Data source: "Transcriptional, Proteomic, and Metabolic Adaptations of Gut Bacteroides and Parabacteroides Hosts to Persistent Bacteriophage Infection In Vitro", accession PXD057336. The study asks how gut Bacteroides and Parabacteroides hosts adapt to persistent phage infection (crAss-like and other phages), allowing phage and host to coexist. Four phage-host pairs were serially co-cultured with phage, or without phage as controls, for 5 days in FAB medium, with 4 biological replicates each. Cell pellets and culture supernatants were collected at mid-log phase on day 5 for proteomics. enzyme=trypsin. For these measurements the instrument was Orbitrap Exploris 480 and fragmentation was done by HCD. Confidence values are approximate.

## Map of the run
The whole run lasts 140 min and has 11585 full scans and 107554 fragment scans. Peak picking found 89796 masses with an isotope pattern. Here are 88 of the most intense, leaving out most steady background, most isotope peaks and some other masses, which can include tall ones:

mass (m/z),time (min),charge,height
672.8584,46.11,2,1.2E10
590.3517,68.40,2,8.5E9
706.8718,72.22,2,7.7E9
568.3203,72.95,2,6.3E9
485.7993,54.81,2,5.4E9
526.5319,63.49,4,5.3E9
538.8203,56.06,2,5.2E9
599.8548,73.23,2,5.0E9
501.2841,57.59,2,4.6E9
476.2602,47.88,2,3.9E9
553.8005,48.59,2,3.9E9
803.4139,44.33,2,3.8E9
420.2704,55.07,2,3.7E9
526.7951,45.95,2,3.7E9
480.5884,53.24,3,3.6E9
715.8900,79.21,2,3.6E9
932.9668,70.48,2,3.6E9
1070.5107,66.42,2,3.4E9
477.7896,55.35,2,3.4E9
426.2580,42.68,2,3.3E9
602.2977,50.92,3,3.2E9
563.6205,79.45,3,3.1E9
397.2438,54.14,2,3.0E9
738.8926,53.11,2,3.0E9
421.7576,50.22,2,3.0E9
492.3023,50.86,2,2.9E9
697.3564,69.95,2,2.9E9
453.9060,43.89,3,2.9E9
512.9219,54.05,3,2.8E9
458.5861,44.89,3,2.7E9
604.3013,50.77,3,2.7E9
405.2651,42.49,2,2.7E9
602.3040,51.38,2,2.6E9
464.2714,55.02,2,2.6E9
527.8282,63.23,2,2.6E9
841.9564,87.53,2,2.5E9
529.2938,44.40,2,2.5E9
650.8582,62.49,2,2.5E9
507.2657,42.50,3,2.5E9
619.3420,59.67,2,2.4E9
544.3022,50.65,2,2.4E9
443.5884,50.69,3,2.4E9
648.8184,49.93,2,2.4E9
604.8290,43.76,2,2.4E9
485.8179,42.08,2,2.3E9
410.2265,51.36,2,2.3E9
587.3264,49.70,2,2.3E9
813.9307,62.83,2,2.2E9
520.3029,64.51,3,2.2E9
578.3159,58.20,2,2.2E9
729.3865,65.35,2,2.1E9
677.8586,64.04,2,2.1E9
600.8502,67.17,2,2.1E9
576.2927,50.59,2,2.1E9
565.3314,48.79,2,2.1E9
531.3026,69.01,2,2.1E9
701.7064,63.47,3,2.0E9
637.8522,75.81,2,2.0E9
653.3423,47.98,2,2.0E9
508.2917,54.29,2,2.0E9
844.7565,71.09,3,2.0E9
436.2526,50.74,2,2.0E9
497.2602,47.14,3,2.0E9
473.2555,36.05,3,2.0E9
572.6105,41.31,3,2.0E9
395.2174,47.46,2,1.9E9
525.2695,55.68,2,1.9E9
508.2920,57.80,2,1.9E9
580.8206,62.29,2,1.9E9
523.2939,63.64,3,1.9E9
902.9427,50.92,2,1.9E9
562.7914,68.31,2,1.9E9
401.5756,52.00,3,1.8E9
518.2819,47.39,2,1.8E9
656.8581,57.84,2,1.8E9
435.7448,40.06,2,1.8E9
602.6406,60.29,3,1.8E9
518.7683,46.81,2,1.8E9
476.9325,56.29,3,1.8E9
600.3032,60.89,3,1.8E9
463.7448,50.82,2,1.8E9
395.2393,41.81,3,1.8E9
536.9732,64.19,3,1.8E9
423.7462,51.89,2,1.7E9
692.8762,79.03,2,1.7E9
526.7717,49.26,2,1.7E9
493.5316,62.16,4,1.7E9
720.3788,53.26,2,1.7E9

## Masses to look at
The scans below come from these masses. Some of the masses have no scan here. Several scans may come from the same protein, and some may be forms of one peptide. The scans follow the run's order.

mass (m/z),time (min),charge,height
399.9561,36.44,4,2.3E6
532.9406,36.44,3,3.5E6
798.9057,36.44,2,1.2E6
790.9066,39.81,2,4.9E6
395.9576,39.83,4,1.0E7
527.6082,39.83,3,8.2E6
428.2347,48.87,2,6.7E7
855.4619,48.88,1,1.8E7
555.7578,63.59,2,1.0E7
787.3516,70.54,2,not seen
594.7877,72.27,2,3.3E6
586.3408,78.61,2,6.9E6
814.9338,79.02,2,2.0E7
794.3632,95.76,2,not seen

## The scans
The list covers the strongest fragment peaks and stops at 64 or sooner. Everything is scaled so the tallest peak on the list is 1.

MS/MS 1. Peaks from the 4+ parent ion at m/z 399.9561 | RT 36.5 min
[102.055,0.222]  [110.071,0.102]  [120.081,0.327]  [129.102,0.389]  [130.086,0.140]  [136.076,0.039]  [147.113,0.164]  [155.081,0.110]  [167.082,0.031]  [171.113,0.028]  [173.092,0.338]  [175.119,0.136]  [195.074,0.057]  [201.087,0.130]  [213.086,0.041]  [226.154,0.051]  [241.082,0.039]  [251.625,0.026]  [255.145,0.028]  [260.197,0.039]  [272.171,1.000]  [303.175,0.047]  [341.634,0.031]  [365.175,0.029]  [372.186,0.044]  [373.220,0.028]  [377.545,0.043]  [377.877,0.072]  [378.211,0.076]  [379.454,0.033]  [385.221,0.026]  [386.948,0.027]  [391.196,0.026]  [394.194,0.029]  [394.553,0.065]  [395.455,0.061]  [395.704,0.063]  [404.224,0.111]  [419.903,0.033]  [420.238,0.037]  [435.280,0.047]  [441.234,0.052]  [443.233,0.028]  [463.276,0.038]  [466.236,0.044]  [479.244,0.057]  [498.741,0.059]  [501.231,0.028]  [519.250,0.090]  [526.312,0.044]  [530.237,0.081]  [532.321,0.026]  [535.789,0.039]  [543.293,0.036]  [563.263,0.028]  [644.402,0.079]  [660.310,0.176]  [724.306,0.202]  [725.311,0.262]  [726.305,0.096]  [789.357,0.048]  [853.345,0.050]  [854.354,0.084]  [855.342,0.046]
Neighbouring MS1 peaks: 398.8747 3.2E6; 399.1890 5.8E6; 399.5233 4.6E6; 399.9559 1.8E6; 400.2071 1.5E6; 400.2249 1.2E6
Leading candidate: QEEM(+15.99)GHPKPSSIIK
Match confidence: 90%
Source protein: L-threonylcarbamoyladenylate synthase (DWX27_15610, A0A3E4IEF5, Bacteroides intestinalis)
Marked peaks:
102.06,imm E
110.07,imm H
129.10,y1-H2O
130.09,y1-NH3
147.11,y1
241.08,b2-NH3
260.20,y2
395.46,prec-H2O^4+
395.70,prec-NH3^4+
404.22,y11^3+
435.28,y8^2+
532.32,y10^2+
644.40,y6
660.31,b12-H2O^2+

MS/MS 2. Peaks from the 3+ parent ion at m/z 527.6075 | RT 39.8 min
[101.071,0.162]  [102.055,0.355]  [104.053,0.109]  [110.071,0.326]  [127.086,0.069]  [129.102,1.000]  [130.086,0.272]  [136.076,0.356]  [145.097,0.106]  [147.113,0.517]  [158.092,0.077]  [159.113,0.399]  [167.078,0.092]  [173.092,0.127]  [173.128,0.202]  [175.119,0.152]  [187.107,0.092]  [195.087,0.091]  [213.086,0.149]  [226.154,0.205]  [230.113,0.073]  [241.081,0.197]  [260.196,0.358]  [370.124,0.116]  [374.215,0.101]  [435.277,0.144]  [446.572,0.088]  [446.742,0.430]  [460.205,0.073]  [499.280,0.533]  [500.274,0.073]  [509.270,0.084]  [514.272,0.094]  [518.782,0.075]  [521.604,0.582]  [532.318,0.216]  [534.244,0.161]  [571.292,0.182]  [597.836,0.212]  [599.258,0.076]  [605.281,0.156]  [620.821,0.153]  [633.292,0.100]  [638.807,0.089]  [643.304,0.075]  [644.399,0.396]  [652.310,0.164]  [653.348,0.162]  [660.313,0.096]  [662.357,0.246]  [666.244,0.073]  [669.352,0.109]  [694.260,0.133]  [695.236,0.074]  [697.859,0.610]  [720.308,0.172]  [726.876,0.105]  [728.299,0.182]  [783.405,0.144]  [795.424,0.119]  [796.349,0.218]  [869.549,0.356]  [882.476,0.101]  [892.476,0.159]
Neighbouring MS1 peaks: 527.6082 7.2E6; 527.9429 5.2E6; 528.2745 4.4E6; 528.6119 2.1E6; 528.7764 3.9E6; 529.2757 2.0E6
Relative to scan 1, this peptide measures about 15.99 Da lighter. Recurring here: scan 1's y1, y2, y6, y8^2+ and y10^2+.
Leading candidate: QEEMGHPKPSSIIK
Match confidence: 99%
Source protein: L-threonylcarbamoyladenylate synthase (DWX27_15610, A0A3E4IEF5, Bacteroides intestinalis)
Marked peaks:
101.07,a1
102.06,imm E
104.05,imm M
110.07,imm H
129.10,y1-H2O
130.09,y1-NH3
147.11,y1
230.11,a2
241.08,b2-NH3
260.20,y2
370.12,b3-NH3
435.28,y8^2+
460.21,b8-H2O^2+
521.60,prec-H2O^3+
532.32,y10^2+
597.84,y11^2+
644.40,y6
652.31,b12-H2O^2+
653.35,y12-H2O^2+
662.36,y12^2+
694.26,b6-H2O
695.24,b6-NH3
726.88,y13^2+
869.55,y8
Further peaks fit a co-eluting peptide: EMAREELDAC(+57.02)QAR, 3+, precursor 526.90. Ions: y1 175.12, y3 374.22, y4 534.24, y5 605.28, y6 720.31

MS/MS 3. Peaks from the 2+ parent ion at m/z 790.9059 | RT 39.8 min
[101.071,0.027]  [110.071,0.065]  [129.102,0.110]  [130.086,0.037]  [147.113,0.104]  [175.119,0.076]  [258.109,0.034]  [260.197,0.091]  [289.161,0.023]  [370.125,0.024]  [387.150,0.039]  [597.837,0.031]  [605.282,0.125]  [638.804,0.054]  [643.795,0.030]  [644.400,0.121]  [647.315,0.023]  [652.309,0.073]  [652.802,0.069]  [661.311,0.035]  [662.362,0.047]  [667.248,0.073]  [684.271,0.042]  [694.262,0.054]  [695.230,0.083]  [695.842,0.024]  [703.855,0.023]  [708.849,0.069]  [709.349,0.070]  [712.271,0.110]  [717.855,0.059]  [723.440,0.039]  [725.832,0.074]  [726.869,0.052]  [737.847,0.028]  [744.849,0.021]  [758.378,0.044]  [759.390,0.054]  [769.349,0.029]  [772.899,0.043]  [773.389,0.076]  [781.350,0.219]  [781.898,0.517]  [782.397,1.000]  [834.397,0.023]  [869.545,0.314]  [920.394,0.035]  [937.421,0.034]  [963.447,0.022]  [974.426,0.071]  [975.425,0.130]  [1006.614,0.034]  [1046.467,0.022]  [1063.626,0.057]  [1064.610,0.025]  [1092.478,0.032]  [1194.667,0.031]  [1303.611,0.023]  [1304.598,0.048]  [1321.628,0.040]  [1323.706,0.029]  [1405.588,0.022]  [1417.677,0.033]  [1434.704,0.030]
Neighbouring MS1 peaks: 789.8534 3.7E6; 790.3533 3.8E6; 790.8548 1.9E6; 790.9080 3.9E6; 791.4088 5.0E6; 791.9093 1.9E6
The same neutral mass as scan 2, in a different charge state and at about the same time. The peaks in common include that scan's y1, y2, y6, y8, y11^2+ and y12^2+.
Leading candidate: QEEMGHPKPSSIIK
Match confidence: 99%
Source protein: L-threonylcarbamoyladenylate synthase (DWX27_15610, A0A3E4IEF5, Bacteroides intestinalis)
Marked peaks:
101.07,a1
110.07,imm H
129.10,y1-H2O
130.09,y1-NH3
147.11,y1
258.11,b2
260.20,y2
370.13,b3-NH3
387.15,b3
597.84,y11^2+
644.40,y6
652.31,b12-H2O^2+
652.80,b12-NH3^2+
661.31,b12^2+
662.36,y12^2+
694.26,b6-H2O
708.85,b13-H2O^2+
709.35,b13-NH3^2+
712.27,b6
717.86,b13^2+
781.90,prec-H2O^2+
782.40,prec-NH3^2+
869.55,y8
920.39,b8-NH3
937.42,b8
1006.61,y9
1063.63,y10
1194.67,y11
1303.61,b12-H2O
1304.60,b12-NH3
1321.63,b12
1323.71,y12
1417.68,b13-NH3
1434.70,b13

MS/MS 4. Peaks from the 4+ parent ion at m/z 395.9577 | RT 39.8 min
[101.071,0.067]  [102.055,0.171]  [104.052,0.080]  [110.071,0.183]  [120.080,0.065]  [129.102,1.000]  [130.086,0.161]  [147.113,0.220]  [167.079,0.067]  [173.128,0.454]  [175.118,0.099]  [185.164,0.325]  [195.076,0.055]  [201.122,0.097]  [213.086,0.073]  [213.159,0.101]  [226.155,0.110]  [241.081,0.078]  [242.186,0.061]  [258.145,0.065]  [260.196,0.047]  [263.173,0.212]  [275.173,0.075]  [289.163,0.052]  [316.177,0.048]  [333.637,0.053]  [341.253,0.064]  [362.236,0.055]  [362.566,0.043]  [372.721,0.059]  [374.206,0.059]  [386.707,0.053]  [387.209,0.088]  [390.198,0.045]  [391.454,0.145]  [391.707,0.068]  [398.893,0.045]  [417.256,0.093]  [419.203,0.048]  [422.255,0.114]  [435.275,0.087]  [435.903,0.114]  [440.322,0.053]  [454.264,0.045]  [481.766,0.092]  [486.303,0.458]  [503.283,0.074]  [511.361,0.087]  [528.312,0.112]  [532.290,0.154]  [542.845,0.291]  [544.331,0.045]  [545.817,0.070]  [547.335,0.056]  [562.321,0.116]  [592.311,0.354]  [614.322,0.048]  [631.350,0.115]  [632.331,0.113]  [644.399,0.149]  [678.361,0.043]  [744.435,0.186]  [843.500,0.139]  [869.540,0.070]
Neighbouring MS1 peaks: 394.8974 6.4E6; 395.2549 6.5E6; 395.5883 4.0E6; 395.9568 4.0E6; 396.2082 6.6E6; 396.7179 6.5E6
Same neutral mass as scan 2, at another charge and at about the same time. Recurring here: that scan's y1, y2, y6, y8 and y8^2+.
Leading candidate: QEEMGHPKPSSIIK
Match confidence: 90%
Source protein: L-threonylcarbamoyladenylate synthase (DWX27_15610, A0A3E4IEF5, Bacteroides intestinalis)
Marked peaks:
101.07,a1
102.06,imm E
104.05,imm M
110.07,imm H
129.10,y1-H2O
130.09,y1-NH3
147.11,y1
241.08,b2-NH3
242.19,y2-H2O
260.20,y2
391.45,prec-H2O^4+
391.71,prec-H2O^4+ M+1
398.89,y11^3+
435.28,y8^2+
644.40,y6
869.54,y8
Further peaks fit a co-eluting peptide: VLKVLVDKNR, 3+, precursor 395.25. Ions: y1 175.12, b2 213.16, y2 289.16, b3 341.25, y3 417.26, b4 440.32, y5 631.35, y6 744.44, y7 843.50

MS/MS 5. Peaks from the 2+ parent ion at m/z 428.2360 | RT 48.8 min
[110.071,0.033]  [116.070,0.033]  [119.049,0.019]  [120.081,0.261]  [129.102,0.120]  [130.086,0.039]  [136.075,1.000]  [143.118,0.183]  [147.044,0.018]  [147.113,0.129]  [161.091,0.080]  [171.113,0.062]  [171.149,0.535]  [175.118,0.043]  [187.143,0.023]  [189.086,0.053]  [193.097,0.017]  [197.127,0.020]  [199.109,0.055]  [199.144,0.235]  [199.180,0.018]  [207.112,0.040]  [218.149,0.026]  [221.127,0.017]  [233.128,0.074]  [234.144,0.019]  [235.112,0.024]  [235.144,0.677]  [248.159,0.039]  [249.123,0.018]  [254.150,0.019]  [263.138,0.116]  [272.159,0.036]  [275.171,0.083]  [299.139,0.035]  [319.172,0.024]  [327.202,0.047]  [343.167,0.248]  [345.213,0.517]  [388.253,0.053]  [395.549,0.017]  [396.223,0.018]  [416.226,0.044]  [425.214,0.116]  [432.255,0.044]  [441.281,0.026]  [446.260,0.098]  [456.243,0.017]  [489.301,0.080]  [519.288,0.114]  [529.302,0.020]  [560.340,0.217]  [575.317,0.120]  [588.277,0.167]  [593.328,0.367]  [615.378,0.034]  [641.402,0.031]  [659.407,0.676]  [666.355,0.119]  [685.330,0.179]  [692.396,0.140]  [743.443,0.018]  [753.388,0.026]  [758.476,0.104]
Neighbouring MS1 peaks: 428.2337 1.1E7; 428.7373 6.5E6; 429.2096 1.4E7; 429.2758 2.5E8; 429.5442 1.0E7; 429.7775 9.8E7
Leading candidate: YVFTPTK
Match confidence: 99%
Source protein: Bacteroidetes PKD-like domain-containing protein (BILFYP9_03480, A0A6N2WIF3, Bacteroides intestinalis)
Marked peaks:
120.08,imm F
129.10,y1-H2O
130.09,y1-NH3
136.08,imm Y
147.11,y1
171.11,int(TP-CO)
199.11,int(TP)
221.13,int(FT-CO)
235.14,a2
248.16,y2
249.12,int(FT)
263.14,b2
327.20,y3-H2O
345.21,y3
446.26,y4
575.32,y5-H2O
593.33,y5
692.40,y6
Further peaks fit a co-eluting peptide: TSFSLSGR, 2+, precursor 427.72. Ions: y1 175.12, b2 189.09, y3 319.17, y4 432.26, y5 519.29, y6 666.36, y7 753.39

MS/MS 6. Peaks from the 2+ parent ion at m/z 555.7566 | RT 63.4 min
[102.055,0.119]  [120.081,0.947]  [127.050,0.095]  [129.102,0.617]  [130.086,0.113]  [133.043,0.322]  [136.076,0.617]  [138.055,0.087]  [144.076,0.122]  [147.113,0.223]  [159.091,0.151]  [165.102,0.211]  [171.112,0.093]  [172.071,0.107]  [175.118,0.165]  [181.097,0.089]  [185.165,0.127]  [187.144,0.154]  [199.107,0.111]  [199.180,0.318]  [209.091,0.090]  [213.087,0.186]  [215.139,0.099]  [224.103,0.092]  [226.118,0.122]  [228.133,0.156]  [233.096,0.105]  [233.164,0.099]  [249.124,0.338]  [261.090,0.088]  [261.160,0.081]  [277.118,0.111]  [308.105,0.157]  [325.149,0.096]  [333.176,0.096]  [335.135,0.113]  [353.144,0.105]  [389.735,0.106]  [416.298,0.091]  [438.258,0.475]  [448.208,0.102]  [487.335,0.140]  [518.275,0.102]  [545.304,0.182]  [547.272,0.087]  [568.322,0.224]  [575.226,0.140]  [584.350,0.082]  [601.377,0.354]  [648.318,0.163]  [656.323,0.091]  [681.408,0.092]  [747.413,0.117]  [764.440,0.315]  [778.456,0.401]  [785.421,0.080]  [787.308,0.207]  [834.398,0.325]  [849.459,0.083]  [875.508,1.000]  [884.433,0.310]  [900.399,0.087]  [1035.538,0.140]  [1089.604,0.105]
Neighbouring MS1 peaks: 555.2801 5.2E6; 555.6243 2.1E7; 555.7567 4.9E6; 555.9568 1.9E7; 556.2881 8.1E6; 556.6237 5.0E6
Leading candidate: FEWTVDGEK
Match confidence: 99%
Source protein: Bacteroidetes PKD-like domain-containing protein (BILFYP9_03480, A0A6N2WIF3, Bacteroides intestinalis)
Marked peaks:
102.06,imm E
120.08,imm F
129.10,y1-H2O
130.09,y1-NH3
147.11,y1
159.09,imm W
249.12,a2
277.12,b2
333.18,y3
547.27,y5
648.32,y6
834.40,y7
Further peaks fit a co-eluting peptide: NGPTLFC(+57.02)PPIGHVQK, 3+, precursor 555.62. Ions: b2 172.07, y5 568.32, y7 778.46, y8 875.51, y9 1035.54

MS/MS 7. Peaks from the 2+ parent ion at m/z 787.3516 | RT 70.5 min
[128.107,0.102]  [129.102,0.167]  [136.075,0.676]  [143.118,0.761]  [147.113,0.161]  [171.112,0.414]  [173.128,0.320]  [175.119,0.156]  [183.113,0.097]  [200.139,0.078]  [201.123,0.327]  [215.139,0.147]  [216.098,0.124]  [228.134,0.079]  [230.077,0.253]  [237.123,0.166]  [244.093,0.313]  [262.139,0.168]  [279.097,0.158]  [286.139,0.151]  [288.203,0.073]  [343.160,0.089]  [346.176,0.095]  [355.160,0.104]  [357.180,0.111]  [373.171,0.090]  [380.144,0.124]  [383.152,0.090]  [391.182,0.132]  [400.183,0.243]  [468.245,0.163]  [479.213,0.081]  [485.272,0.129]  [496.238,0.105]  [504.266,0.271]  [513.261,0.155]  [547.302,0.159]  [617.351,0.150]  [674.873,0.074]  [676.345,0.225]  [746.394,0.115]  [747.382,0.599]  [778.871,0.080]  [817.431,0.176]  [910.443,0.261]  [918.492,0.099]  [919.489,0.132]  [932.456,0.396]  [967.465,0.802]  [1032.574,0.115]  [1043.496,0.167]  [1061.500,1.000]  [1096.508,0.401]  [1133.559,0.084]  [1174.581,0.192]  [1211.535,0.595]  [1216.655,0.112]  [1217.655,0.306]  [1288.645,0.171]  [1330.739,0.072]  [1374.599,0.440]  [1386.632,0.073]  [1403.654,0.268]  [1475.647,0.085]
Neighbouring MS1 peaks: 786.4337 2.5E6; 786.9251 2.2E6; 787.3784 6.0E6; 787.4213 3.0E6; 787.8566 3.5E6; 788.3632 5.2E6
Leading candidate: GLGYDANGDGC(+57.02)FSIK
Match confidence: 60%
Alternatives: none of these (confidence 40%)
Source protein: Bacteroidetes PKD-like domain-containing protein (BILFYP9_03480, A0A6N2WIF3, Bacteroides intestinalis), if the peptide is right
Marked peaks:
129.10,y1-H2O
136.08,imm Y
143.12,a2
147.11,y1
171.11,b2
200.14,a3
228.13,b3
Further peaks fit a co-eluting peptide: VTYDEGYAEQMLR, 2+, precursor 787.86. Ions: y1 175.12, b2 201.12, y2 288.20, b4 479.21, y4 547.30, y5 676.35, y6 747.38, y7 910.44, y8 967.47, y9 1096.51, y10 1211.54, y11 1374.60, y12 1475.65

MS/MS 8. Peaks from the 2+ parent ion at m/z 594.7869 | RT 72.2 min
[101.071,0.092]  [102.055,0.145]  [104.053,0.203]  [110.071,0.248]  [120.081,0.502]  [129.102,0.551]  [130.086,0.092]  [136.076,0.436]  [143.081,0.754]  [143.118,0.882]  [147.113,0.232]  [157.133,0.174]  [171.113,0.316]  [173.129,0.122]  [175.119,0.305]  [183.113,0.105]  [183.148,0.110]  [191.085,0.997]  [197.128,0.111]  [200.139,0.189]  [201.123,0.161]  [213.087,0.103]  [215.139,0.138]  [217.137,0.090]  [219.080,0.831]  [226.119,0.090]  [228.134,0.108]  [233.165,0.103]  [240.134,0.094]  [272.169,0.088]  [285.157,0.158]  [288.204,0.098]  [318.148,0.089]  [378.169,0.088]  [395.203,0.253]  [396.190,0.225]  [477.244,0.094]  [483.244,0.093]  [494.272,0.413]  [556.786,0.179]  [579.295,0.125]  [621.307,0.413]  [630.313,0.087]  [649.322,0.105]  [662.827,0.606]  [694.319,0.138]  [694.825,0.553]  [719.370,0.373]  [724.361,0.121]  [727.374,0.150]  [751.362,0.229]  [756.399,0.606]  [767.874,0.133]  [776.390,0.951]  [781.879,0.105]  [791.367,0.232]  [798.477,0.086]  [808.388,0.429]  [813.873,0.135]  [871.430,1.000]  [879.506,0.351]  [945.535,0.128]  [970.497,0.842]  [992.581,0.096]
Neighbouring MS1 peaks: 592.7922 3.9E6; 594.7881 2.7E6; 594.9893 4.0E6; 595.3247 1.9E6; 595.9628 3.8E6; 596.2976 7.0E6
Leading candidate: SMVDYVVGYR
Match confidence: 99%
Source protein: L-threonylcarbamoyladenylate synthase (DWX27_15610, A0A3E4IEF5, Bacteroides intestinalis)
Marked peaks:
104.05,imm M
136.08,imm Y
175.12,y1
191.09,a2
219.08,b2
318.15,b3
395.20,y3
477.24,y4-NH3
494.27,y4
756.40,y6
871.43,y7
970.50,y8

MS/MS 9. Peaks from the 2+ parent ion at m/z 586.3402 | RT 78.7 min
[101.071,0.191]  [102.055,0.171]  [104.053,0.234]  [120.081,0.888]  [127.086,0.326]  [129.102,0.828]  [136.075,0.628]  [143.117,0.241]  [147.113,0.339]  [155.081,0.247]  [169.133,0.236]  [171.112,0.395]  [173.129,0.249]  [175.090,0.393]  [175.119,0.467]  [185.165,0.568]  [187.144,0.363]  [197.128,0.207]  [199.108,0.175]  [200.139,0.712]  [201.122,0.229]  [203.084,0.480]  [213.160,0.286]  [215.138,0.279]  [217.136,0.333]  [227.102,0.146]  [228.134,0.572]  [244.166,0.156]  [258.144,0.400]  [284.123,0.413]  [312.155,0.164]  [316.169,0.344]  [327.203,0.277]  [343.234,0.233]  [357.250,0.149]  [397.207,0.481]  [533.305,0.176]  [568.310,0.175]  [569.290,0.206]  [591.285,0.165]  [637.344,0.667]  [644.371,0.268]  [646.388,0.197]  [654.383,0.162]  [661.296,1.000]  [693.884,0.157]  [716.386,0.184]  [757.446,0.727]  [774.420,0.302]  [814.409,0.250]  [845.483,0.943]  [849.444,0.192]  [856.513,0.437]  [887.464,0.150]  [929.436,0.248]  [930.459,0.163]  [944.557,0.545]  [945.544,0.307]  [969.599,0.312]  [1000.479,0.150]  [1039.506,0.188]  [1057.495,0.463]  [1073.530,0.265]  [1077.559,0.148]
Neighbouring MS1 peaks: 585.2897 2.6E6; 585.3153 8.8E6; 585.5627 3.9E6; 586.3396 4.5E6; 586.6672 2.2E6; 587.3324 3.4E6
Leading candidate: AMLVLVDSPVK
Match confidence: 99%
Source protein: L-threonylcarbamoyladenylate synthase (DWX27_15610, A0A3E4IEF5, Bacteroides intestinalis)
Marked peaks:
104.05,imm M
129.10,y1-H2O
147.11,y1
175.09,a2
203.08,b2
316.17,b3
343.23,y3
757.45,y7
856.51,y8
969.60,y9

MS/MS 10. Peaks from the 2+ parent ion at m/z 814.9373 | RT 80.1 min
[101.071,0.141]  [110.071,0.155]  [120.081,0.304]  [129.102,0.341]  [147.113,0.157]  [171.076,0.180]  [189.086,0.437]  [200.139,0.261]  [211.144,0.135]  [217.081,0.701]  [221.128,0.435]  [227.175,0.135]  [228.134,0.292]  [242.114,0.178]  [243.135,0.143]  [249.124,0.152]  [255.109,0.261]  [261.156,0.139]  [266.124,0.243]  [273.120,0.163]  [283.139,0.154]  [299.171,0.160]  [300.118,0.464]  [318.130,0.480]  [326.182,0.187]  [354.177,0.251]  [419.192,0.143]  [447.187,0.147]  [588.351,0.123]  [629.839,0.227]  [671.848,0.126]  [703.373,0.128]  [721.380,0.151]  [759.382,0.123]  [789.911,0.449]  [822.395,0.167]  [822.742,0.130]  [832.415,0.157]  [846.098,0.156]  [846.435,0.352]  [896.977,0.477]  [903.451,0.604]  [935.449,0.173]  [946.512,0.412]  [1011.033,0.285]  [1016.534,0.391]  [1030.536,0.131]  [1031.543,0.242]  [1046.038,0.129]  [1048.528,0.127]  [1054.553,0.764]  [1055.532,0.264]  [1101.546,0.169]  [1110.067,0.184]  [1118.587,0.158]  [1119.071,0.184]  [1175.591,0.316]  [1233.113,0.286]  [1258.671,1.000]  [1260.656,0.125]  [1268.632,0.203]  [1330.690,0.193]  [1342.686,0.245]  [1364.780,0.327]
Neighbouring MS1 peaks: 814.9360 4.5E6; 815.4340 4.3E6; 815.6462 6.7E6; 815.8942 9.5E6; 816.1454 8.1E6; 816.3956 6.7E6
Leading candidate: NLASNLIAEDGSVGIR
Match confidence: 90%
Source protein: L-threonylcarbamoyladenylate synthase (DWX27_15610, A0A3E4IEF5, Bacteroides intestinalis)
Marked peaks:
200.14,a2
228.13,b2
299.17,b3
588.35,y6
703.37,y7
832.42,y8
903.45,y9
1016.53,y10
1330.69,y13
Further peaks fit a co-eluting peptide: SETFSTAADNQSEVTIHVLQGERPMAAQNK, 4+, precursor 815.64. Ions: y1 147.11, b2 217.08, y2 261.16, b3 318.13, y7 759.38, y10 1101.55, y12 1342.69

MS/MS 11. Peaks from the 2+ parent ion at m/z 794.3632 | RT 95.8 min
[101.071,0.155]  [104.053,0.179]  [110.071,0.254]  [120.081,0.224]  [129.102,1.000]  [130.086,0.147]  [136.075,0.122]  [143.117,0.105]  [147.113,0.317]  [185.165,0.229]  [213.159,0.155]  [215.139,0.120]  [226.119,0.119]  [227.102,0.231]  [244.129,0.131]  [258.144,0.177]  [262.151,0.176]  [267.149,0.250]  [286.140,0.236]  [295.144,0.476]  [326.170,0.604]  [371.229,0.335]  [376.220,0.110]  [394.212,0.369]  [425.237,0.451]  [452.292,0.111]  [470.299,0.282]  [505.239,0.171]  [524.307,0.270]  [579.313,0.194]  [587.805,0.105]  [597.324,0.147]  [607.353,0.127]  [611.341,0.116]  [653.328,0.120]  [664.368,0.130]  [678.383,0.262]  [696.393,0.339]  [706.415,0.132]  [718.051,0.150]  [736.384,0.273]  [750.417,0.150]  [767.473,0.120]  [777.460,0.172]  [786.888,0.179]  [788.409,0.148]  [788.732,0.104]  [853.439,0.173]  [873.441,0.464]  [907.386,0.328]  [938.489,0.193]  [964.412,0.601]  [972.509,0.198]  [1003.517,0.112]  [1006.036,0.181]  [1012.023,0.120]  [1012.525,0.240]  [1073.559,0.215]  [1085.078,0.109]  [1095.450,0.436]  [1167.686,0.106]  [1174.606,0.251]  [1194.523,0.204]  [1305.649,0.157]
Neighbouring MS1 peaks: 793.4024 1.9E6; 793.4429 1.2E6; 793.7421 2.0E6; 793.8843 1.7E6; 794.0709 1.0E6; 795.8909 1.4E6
Leading candidate: FFVVMGPGFGGDDSR
Match confidence: 90%
Source protein: Bacteroidetes PKD-like domain-containing protein (BILFYP9_03480, A0A6N2WIF3, Bacteroides intestinalis)
Marked peaks:
104.05,imm M
120.08,imm F
262.15,y2
267.15,a2
295.14,b2
394.21,b3
907.39,y9
964.41,y10
1095.45,y11
1194.52,y12

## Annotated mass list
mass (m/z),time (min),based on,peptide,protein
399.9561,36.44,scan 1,QEEM(+15.99)GHPKPSSIIK,L-threonylcarbamoyladenylate synthase (A0A3E4IEF5)
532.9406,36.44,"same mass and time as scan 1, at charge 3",QEEM(+15.99)GHPKPSSIIK,L-threonylcarbamoyladenylate synthase (A0A3E4IEF5)
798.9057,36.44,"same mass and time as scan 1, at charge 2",QEEM(+15.99)GHPKPSSIIK,L-threonylcarbamoyladenylate synthase (A0A3E4IEF5)
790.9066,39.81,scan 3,QEEMGHPKPSSIIK,L-threonylcarbamoyladenylate synthase (A0A3E4IEF5)
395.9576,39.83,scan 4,QEEMGHPKPSSIIK,L-threonylcarbamoyladenylate synthase (A0A3E4IEF5)
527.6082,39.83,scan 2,QEEMGHPKPSSIIK,L-threonylcarbamoyladenylate synthase (A0A3E4IEF5)
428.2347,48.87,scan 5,YVFTPTK,Bacteroidetes PKD-like domain-containing protein (A0A6N2WIF3)
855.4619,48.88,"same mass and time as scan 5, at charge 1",YVFTPTK,Bacteroidetes PKD-like domain-containing protein (A0A6N2WIF3)
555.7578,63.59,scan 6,FEWTVDGEK,Bacteroidetes PKD-like domain-containing protein (A0A6N2WIF3)
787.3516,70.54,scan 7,GLGYDANGDGC(+57.02)FSIK (uncertain),"Bacteroidetes PKD-like domain-containing protein (A0A6N2WIF3), if the peptide is right"
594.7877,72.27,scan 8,SMVDYVVGYR,L-threonylcarbamoyladenylate synthase (A0A3E4IEF5)
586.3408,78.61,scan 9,AMLVLVDSPVK,L-threonylcarbamoyladenylate synthase (A0A3E4IEF5)
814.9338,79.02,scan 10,NLASNLIAEDGSVGIR,L-threonylcarbamoyladenylate synthase (A0A3E4IEF5)
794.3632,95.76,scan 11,FFVVMGPGFGGDDSR,Bacteroidetes PKD-like domain-containing protein (A0A6N2WIF3)

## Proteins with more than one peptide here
- Scans 1, 2, 3, 4, 8, 9 and 10: 4 peptides of L-threonylcarbamoyladenylate synthase (DWX27_15610, A0A3E4IEF5, Bacteroides intestinalis). These scans cover residues 52-62, 94-109 and 152-175 of its 187 residues.
- Scans 5, 6 and 11: 3 peptides of Bacteroidetes PKD-like domain-containing protein (BILFYP9_03480, A0A6N2WIF3, Bacteroides intestinalis). These scans cover residues 65-73, 80-86 and 186-200 of its 327 residues. Scan 7 may belong here too.